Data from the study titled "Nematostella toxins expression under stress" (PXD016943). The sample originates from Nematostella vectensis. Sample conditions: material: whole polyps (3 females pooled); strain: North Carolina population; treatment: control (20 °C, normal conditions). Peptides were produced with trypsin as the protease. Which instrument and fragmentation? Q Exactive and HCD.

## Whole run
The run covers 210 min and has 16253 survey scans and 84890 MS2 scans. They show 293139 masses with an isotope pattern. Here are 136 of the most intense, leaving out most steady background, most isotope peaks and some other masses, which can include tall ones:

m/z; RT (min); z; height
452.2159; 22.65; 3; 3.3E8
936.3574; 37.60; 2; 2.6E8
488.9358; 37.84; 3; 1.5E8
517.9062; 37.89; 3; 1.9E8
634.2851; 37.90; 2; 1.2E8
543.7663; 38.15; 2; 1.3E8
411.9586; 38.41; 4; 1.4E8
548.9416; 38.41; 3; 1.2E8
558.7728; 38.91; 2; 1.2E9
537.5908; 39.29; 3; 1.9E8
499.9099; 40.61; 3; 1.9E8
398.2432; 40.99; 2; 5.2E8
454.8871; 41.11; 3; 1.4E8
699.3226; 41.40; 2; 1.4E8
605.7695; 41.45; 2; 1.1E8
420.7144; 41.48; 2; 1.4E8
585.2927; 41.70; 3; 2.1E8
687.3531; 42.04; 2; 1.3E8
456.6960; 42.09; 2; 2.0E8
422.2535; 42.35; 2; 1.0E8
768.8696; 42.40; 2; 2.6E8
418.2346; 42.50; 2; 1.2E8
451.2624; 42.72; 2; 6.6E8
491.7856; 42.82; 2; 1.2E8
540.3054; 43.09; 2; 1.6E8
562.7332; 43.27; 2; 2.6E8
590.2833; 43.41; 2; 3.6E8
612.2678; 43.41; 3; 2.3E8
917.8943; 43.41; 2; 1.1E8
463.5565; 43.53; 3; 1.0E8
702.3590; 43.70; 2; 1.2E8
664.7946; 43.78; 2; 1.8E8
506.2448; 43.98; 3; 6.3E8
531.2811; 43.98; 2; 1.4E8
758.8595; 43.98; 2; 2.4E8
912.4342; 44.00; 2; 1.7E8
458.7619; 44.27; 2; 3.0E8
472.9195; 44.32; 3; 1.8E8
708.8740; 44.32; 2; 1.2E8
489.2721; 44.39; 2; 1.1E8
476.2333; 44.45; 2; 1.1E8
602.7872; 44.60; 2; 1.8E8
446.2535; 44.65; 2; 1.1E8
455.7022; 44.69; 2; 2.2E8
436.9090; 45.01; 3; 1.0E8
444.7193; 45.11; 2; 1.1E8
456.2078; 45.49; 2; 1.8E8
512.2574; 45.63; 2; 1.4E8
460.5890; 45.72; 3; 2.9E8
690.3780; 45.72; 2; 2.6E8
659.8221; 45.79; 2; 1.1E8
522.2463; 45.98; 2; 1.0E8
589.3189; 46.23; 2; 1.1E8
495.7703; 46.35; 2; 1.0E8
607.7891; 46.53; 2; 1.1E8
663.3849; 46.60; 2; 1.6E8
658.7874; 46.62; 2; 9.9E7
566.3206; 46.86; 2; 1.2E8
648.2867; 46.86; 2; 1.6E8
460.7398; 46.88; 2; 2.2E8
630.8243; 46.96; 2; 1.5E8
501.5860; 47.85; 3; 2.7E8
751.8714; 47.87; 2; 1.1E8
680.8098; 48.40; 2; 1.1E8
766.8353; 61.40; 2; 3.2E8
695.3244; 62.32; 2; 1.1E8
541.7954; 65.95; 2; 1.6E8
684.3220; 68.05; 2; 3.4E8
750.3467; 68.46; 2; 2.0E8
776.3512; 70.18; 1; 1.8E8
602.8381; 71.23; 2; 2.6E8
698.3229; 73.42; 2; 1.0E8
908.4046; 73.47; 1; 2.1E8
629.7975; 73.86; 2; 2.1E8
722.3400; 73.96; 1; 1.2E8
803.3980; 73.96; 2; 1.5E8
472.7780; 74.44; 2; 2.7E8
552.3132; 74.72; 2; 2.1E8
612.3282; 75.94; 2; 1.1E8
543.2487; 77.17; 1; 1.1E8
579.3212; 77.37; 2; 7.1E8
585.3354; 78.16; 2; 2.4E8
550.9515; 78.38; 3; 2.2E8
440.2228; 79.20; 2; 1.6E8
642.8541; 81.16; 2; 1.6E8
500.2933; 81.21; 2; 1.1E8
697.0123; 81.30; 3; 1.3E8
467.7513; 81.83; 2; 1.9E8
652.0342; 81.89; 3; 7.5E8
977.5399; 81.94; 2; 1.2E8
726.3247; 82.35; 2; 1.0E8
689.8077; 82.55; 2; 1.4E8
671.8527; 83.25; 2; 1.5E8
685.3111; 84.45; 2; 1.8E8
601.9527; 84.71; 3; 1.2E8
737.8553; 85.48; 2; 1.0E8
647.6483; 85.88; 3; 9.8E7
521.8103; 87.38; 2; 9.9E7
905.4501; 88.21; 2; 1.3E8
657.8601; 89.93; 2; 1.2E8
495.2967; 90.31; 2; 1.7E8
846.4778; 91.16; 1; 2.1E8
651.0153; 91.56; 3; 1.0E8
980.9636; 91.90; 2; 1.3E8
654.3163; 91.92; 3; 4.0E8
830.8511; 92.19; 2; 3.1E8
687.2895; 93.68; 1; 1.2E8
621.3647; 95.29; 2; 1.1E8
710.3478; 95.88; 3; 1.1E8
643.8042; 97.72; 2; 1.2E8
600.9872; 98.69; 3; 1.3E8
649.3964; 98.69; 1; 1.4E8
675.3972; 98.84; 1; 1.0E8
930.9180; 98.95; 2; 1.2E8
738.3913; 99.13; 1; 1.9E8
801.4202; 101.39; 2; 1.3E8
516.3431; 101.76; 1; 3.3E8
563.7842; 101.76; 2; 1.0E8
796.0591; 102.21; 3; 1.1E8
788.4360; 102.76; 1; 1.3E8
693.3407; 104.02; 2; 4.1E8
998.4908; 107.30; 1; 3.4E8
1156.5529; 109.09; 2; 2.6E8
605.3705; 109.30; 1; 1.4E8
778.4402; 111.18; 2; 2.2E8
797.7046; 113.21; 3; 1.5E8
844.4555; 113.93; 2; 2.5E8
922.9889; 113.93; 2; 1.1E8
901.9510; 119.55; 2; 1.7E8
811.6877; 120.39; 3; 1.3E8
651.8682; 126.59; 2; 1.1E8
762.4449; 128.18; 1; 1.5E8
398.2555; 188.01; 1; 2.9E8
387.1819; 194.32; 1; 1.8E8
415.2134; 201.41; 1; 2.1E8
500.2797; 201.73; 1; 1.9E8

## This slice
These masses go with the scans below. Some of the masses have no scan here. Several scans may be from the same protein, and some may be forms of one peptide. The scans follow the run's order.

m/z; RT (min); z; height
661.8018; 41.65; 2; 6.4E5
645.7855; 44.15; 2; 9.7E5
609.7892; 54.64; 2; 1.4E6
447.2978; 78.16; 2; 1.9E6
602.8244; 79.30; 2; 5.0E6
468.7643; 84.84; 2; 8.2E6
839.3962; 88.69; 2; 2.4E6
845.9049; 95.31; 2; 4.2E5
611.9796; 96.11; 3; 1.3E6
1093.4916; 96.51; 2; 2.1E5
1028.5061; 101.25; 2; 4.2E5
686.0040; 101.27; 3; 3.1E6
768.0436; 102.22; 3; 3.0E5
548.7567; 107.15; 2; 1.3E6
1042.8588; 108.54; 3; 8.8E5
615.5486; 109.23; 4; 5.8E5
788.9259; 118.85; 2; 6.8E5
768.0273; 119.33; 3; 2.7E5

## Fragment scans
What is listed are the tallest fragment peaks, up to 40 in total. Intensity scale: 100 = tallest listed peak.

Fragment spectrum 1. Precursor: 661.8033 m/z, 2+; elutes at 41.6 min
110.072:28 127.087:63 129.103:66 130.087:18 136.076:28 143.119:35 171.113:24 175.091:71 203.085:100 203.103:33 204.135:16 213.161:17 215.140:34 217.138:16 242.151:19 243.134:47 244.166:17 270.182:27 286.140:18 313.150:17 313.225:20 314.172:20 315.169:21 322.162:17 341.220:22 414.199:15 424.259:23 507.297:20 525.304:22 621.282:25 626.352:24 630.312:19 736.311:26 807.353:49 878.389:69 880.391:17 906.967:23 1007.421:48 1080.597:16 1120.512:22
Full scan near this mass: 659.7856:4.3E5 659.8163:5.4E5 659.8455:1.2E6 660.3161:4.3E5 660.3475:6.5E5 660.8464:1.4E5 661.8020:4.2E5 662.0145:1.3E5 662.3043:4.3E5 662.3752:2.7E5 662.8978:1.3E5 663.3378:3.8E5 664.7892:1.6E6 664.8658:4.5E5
Best match: AMIEAADTNSDGK
Assignment confidence: 99%
Ion assignments:
y1-H2O	129.103
y1-NH3	130.087
a2	175.091
b2	203.085
y2	204.135
int IEA	314.172
y6	621.282
y7	736.311
y8	807.353
y9	878.389
y10	1007.421
y11	1120.512

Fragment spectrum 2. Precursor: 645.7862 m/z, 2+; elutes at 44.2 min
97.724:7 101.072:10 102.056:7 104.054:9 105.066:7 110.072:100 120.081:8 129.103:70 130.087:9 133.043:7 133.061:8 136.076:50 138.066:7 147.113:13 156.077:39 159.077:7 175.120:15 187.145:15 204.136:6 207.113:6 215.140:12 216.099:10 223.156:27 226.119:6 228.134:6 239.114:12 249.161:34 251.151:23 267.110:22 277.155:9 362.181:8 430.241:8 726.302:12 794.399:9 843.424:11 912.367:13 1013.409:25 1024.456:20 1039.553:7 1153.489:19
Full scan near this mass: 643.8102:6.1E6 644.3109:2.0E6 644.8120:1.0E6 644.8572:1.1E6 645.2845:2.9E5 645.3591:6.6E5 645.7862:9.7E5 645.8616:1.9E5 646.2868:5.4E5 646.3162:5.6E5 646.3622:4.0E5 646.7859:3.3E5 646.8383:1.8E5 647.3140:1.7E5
Best match: HEDDQC(+57.02)LAFR
Assignment confidence: 80%
Ion assignments:
Imm-Q	101.072
Imm-E	102.056
Imm-H	110.072
Imm-F	120.081
Imm-C(cam)	133.043
y1	175.120
a2	239.114
b2	267.110
y6	794.399
y8	1024.456
y9	1153.489

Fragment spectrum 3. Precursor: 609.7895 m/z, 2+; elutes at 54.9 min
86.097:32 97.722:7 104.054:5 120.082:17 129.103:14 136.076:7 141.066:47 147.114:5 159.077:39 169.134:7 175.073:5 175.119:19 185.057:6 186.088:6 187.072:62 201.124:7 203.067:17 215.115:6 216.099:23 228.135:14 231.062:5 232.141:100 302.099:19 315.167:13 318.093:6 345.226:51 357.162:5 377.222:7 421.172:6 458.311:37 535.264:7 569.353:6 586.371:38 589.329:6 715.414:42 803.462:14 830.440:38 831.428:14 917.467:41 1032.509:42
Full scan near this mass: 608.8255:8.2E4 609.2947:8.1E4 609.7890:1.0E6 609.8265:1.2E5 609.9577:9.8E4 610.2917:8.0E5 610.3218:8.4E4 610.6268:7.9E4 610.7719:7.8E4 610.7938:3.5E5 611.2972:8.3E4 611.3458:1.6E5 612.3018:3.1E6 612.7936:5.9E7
Best match: ADDSDEQLLGR
Assignment confidence: 99%
Ion assignments:
Imm-L/I	86.097
a2	159.077
int DS-CO	175.073
y1	175.119
int DS-H2O	185.057
b2	187.072
int DS	203.067
y2-NH3	215.115
int DD	231.062
y2	232.141
b3	302.099
int DDS	318.093
y3	345.226
y4	458.311
y5	586.371
y6	715.414
y7	830.440
y8	917.467
y9	1032.509

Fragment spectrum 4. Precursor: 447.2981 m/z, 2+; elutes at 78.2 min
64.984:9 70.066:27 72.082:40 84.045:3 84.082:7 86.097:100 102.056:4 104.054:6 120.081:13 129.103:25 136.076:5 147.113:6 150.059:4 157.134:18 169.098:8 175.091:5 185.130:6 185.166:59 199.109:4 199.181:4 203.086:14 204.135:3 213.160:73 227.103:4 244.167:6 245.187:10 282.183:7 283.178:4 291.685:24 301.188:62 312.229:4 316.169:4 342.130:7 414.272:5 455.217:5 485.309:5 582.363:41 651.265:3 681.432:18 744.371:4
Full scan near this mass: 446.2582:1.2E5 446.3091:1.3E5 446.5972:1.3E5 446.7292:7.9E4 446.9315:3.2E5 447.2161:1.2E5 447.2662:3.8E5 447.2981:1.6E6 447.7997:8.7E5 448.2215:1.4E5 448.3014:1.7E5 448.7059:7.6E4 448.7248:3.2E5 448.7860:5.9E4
Best match: IVVPALPGK
Assignment confidence: 99%
Ion assignments:
Imm-P	70.066
Imm-V	72.082
Imm-K-NH3	84.082
Imm-L/I	86.097
y1-H2O	129.103
y1	147.113
int AL-CO	157.134
int PA	169.098
int AL	185.130
a2	185.166
y2	204.135
b2	213.160
int PAL	282.183
y3-H2O	283.178
y6++	291.685
y3	301.188
b3	312.229
y4	414.272
y5	485.309
y6	582.363
y7	681.432

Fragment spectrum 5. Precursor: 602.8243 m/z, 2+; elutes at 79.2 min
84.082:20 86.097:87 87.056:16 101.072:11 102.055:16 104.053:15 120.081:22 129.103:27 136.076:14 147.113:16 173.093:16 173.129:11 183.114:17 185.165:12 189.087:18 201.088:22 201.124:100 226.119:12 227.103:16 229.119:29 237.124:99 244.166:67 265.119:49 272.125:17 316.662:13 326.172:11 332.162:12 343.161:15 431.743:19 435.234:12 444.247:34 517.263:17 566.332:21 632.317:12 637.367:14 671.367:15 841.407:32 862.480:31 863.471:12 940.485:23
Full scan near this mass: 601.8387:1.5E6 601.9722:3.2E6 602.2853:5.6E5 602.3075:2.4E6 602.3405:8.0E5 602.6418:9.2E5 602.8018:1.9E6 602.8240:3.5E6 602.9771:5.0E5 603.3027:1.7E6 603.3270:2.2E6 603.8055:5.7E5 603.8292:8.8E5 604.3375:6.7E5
Best match: DINPQAPTHVL
Assignment confidence: 70%
Ion assignments:
Imm-L/I	86.097
Imm-N	87.056
Imm-Q	101.072
a2	201.124
b2	229.119
b3	343.161
y8++	431.743
int PTHV	435.234
y5	566.332
int PQAPTH	632.317
y6	637.367
y8	862.480

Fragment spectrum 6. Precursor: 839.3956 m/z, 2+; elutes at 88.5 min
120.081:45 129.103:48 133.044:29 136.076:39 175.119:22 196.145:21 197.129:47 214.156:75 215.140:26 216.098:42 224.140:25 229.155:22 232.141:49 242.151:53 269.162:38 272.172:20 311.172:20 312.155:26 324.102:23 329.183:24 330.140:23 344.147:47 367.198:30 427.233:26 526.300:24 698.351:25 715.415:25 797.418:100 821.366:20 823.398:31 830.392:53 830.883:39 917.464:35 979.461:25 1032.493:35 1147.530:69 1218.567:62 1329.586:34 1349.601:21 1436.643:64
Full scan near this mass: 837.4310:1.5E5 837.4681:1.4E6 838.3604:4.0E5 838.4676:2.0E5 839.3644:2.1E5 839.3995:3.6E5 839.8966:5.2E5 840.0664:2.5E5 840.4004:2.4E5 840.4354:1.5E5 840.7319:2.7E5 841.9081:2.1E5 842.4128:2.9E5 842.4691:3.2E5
Compared with scan 3, the neutral mass is about 459.21 Da heavier. The peaks in common include that scan's y1, y2, y6, y8 and y9.
Best match: QLSMADDSDEQLLGR
Assignment confidence: 99%
Ion assignments:
y1	175.119
a2	214.156
b2-H2O	224.140
y2	232.141
b2	242.151
b3-H2O	311.172
b3-NH3	312.155
b3	329.183
y6	715.415
precursor-H2O++	830.392
precursor-NH3++	830.883
y8	917.464
y9	1032.493
y10	1147.530
y11	1218.567
y12	1349.601
y13	1436.643

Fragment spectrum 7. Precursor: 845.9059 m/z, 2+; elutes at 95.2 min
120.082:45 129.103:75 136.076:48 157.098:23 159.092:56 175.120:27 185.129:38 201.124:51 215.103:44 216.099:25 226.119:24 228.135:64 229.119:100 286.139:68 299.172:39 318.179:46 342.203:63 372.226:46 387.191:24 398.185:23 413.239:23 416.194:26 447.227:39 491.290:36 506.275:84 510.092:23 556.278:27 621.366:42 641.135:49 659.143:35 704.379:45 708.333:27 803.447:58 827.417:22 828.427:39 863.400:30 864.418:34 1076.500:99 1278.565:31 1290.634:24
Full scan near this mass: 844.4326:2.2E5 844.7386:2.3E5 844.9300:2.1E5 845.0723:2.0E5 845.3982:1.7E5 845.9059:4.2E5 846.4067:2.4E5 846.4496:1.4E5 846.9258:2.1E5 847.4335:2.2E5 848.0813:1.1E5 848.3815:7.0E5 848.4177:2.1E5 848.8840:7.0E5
Best match: DLLASDPDGVSDPYAR
Assignment confidence: 99%
Ion assignments:
Imm-Y	136.076
y1	175.120
a2	201.124
b2	229.119
b3	342.203
int LASD	387.191
b4	413.239
y4	506.275
y6	708.333
y8	864.418
y10	1076.500
y12	1278.565

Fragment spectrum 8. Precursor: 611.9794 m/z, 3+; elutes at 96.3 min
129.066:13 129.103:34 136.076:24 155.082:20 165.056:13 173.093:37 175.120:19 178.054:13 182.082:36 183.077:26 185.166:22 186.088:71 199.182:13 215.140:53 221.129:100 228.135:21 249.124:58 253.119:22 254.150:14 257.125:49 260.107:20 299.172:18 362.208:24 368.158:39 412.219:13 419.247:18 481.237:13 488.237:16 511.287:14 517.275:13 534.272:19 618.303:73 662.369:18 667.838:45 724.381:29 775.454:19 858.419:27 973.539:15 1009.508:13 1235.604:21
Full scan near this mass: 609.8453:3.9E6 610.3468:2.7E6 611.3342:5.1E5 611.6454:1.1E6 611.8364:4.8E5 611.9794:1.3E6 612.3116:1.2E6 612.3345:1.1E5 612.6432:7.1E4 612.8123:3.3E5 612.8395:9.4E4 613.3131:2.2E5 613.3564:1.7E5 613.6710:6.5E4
Best match: EAGQLVSDEELKDMIR as its M+1 isotope
Assignment confidence: 99%
Ion assignments:
a2	173.093
y1	175.120
b2-H2O	183.077
int AGQ	257.125
int GQL	299.172
b4-H2O	368.158
y3	419.247
y8++	517.275
y4	534.272
y10++	618.303
y5	662.369
y11++	667.838
y12++	724.381
y6	775.454
y10	1235.604

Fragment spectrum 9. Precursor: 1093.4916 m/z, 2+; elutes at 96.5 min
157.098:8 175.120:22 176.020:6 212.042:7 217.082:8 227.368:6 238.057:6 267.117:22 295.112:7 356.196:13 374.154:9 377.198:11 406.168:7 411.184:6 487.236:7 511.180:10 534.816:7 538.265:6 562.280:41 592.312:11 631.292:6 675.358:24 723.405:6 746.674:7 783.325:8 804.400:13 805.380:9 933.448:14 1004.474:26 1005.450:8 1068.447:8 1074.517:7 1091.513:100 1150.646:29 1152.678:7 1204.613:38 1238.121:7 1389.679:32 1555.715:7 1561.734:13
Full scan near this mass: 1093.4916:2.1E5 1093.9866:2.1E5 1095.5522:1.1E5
Best match: MYDTNGDGQISAEELGQAMR
Assignment confidence: 99%
Ion assignments:
y1	175.120
int DT	217.082
a2	267.117
b2	295.112
y3	377.198
b4	511.180
y5	562.280
y6	675.358
y7	804.400
y8	933.448
y9	1004.474
y10	1091.513
y11	1204.613
y13	1389.679
y15	1561.734

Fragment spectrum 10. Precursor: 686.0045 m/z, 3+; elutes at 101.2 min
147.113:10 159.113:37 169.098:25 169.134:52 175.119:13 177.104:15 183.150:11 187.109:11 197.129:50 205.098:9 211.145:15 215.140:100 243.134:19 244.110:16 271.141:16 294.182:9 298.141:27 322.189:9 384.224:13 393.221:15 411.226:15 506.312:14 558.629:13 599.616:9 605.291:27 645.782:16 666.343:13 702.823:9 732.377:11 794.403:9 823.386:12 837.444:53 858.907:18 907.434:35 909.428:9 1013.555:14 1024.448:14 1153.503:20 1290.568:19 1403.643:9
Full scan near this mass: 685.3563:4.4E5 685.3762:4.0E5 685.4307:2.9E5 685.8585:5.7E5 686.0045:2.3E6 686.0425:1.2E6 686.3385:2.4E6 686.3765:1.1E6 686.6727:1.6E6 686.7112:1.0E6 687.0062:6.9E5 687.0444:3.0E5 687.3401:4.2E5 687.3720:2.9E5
Best match: EIPAEILHEDDQC(+57.02)LAFR
Assignment confidence: 99%
Ion assignments:
int PA	169.098
y1	175.119
int IP-CO	183.150
int IP	211.145
a2	215.140
b2	243.134
int PAE	298.141
y2	322.189
y3	393.221
b4	411.226
y4	506.312
y15+++	605.291
y10++	645.782
y5	666.343
y6	794.403
y13++	823.386
y14++	858.907
y15++	907.434
y7	909.428
y8	1024.448
y9	1153.503
y10	1290.568
y11	1403.643

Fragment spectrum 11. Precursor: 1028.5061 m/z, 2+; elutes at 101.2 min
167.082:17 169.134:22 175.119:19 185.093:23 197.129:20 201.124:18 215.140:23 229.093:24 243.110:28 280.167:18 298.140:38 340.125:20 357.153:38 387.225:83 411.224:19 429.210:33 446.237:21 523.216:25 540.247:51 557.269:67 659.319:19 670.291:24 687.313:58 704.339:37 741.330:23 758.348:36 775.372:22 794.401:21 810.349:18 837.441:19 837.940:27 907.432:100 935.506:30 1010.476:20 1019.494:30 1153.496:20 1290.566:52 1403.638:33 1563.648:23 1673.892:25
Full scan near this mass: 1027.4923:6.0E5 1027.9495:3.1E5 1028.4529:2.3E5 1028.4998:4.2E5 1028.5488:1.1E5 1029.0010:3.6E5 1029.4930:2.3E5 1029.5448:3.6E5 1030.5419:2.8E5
The same neutral mass as scan 10, at another charge and at about the same time. Shared peaks include scan 10's b4, y1, y6, y9, y10, y11 and y15++.
Best match: EIPAEILHEDDQC(+57.02)LAFR
Assignment confidence: 90%
Ion assignments:
y1	175.119
a2	215.140
int PAE	298.140
b4	411.224
b12-NH3++	687.313
y6	794.401
y15++	907.432
precursor-H2O++	1019.494
y9	1153.496
y10	1290.566
y11	1403.638

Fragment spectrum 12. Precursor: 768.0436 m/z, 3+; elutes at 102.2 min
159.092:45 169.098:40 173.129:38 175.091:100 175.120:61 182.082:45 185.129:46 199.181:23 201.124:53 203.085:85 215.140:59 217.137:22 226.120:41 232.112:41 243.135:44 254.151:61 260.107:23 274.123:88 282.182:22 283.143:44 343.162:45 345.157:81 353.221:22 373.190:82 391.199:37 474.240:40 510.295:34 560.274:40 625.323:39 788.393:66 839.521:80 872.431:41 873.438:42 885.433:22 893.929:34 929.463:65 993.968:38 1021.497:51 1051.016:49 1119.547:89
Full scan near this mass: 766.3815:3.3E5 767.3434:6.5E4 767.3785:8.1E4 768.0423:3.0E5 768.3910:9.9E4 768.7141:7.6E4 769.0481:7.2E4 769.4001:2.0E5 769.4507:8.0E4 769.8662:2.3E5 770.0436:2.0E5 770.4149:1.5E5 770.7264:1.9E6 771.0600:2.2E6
Best match: AMIEAADTNSDGKISFEEFVK
Assignment confidence: 90%
Ion assignments:
a2	175.091
b2	203.085
y7	885.433
y16++	893.929
y18++	993.968

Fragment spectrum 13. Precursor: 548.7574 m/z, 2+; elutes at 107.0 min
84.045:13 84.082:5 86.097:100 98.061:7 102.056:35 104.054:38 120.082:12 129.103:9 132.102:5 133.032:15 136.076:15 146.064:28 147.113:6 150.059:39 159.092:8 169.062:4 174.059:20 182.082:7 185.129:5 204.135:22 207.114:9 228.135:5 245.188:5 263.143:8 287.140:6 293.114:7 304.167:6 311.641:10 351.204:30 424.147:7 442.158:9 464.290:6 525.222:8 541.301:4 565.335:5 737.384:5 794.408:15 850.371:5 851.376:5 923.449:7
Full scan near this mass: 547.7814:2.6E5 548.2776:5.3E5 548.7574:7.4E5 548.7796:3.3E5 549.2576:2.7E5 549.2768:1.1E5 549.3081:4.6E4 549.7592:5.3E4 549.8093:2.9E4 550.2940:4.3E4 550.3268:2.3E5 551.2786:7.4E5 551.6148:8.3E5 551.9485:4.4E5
Best match: (+42.01)-MEGGDTIFGK
Assignment confidence: 99%
Ion assignments:
Imm-E-H2O	84.045
Imm-K-NH3	84.082
Imm-L/I	86.097
Imm-E	102.056
Imm-M	104.054
Imm-F	120.082
y1-H2O	129.103
a1	146.064
y1	147.113
b1	174.059
y2	204.135
y3	351.204
y4	464.290
y5	565.335
y7	737.384
y8	794.408
y9	923.449

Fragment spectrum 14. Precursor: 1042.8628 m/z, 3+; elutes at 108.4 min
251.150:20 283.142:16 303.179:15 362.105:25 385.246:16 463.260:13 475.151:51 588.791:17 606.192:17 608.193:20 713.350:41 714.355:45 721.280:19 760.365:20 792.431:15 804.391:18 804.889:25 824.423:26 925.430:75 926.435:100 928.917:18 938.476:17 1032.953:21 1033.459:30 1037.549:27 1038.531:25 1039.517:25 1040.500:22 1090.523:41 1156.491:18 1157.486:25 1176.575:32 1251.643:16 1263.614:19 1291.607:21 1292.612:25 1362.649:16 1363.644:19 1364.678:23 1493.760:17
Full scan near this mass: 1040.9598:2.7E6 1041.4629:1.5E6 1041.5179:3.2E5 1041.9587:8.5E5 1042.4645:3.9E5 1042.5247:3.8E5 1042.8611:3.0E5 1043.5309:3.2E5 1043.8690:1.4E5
Best match: KQNLDDAYAAPANFLEIDVVNPETHGVGK as its M+1 isotope
Assignment confidence: 90%
Ion assignments:
b6	714.355
b14++	760.365
y8	824.423
y9	938.476
y10	1037.549
b10	1090.523
y12	1251.643
y14	1493.760

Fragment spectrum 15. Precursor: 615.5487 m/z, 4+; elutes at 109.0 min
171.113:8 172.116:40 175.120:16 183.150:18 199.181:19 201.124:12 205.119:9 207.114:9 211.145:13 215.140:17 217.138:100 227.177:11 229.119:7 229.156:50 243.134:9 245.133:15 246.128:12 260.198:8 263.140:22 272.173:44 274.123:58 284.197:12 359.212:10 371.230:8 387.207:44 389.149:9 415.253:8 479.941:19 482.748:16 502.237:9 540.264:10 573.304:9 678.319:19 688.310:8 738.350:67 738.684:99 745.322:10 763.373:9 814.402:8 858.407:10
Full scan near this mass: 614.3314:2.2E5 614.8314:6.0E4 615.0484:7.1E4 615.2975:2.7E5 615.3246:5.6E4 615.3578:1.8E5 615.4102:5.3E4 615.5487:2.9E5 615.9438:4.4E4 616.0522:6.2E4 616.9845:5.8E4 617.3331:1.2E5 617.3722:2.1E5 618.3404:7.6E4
Best match: MLPFRGDDGIFEDEFIEDRR as its M+2 isotope
Assignment confidence: 90%
Ion assignments:
y1	175.120
a2	217.138
b2	245.133
y7++	482.748
y8++	540.264
y10++	678.319
int PFRGDD	688.310
y18+++	738.350
y18+++ iso1	738.684
y12++	763.373

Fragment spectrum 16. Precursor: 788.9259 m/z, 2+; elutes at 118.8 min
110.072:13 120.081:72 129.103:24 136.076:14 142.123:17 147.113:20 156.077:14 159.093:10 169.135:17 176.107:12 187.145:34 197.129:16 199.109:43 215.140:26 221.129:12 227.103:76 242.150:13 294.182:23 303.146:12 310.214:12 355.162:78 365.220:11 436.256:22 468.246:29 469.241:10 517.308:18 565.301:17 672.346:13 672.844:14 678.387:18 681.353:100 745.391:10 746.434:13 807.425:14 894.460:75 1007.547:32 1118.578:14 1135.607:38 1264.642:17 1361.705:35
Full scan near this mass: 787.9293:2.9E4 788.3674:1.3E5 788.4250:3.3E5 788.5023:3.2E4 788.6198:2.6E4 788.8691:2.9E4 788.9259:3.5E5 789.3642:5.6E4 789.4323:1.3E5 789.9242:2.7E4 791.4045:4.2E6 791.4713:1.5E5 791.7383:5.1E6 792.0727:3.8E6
Best match: LTPEQLSEIEAAFK as its M+1 isotope
Assignment confidence: 99%
Ion assignments:
Imm-F	120.081
y1-H2O	129.103
y1	147.113
a2	187.145
b2-H2O	197.129
int TP	199.109
b2	215.140
int PE	227.103
int QL	242.150
y2	294.182
int PEQ	355.162
y3	365.220
y4	436.256
int PEQL	468.246
y5	565.301
y12-H2O++	672.346
y12-NH3++	672.844
y6	678.387
y12++	681.353
y7	807.425
y8	894.460
y9	1007.547
y10-NH3	1118.578
y10	1135.607
y11	1264.642
y12	1361.705

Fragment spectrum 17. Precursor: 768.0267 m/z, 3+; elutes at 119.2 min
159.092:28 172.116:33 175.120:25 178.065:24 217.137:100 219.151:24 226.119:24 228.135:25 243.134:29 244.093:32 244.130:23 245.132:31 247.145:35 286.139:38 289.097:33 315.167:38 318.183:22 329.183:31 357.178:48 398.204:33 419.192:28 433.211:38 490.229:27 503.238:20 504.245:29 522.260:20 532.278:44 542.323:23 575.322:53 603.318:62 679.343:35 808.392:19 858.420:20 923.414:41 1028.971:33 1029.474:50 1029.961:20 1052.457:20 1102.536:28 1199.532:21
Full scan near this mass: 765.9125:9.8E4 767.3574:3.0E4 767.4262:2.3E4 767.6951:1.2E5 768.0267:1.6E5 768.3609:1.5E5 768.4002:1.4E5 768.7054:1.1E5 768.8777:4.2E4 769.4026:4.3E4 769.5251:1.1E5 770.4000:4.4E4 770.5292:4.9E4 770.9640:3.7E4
Best match: MLPFRGDDGIFEDEFIEDR as its M+1 isotope
Assignment confidence: 99%
Ion assignments:
y1	175.120
a2	217.137
b2	245.132
int DGI	286.139
int GIF	318.183
y3	419.192
int DGIF	433.211
y4	532.278
y5	679.343
y6	808.392
y7	923.414
y17++	1028.971
y17++ iso1	1029.474
y8	1052.457
b10	1102.536
y9	1199.532

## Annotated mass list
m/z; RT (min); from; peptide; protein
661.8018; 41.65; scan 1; AMIEAADTNSDGK; EF-hand domain-containing protein (A7RRE8)
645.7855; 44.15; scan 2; HEDDQC(+57.02)LAFR (uncertain); HIT domain-containing protein (A7SX81), if the peptide is right
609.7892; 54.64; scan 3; ADDSDEQLLGR; HIT domain-containing protein (A7SX81)
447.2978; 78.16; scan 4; IVVPALPGK; Sorting nexin-3 (A7SD93)
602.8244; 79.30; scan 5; DINPQAPTHVL (uncertain); HIT domain-containing protein (A7SX81), if the peptide is right
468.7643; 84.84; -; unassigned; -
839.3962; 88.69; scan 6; QLSMADDSDEQLLGR; HIT domain-containing protein (A7SX81)
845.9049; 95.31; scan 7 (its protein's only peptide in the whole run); DLLASDPDGVSDPYAR; C2 domain-containing protein (A7SHC0) (rests on one peptide)
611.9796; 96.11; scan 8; EAGQLVSDEELKDMIR as its M+1 isotope; EF-hand domain-containing protein (A7RRE8)
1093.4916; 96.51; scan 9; MYDTNGDGQISAEELGQAMR; EF-hand domain-containing protein (A7RRE8)
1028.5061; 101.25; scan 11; EIPAEILHEDDQC(+57.02)LAFR; HIT domain-containing protein (A7SX81)
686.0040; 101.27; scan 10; EIPAEILHEDDQC(+57.02)LAFR; HIT domain-containing protein (A7SX81)
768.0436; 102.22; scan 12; AMIEAADTNSDGKISFEEFVK; EF-hand domain-containing protein (A7RRE8)
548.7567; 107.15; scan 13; (+42.01)-MEGGDTIFGK; HIT domain-containing protein (A7SX81)
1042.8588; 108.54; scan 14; KQNLDDAYAAPANFLEIDVVNPETHGVGK as its M+1 isotope; Sorting nexin-3 (A7SD93)
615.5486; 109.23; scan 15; MLPFRGDDGIFEDEFIEDRR as its M+2 isotope; Sorting nexin-3 (A7SD93)
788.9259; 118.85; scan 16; LTPEQLSEIEAAFK as its M+1 isotope; EF-hand domain-containing protein (A7RRE8)
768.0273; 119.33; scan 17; MLPFRGDDGIFEDEFIEDR as its M+1 isotope; Sorting nexin-3 (A7SD93)

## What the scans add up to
- Scans 1, 8, 9, 12 and 16: 5 peptides of EF-hand domain-containing protein (NEMVEDRAFT_v1g161862, A7RRE8). These scans cover residues 5-54 and 128-148 of its 154 residues.
- Scans 3, 6, 10, 11 and 13: 4 peptides of HIT domain-containing protein (NEMVEDRAFT_v1g231092, A7SX81). These scans cover residues 1-10, 15-31 and 51-65 of its 116 residues. Scans 2 and 5 may belong here too.
- Scans 4, 14, 15 and 17: 4 peptides of Sorting nexin-3 (NEMVEDRAFT_v1g244464, A7SD93). These scans cover residues 21-49, 93-101 and 106-125 of its 168 residues.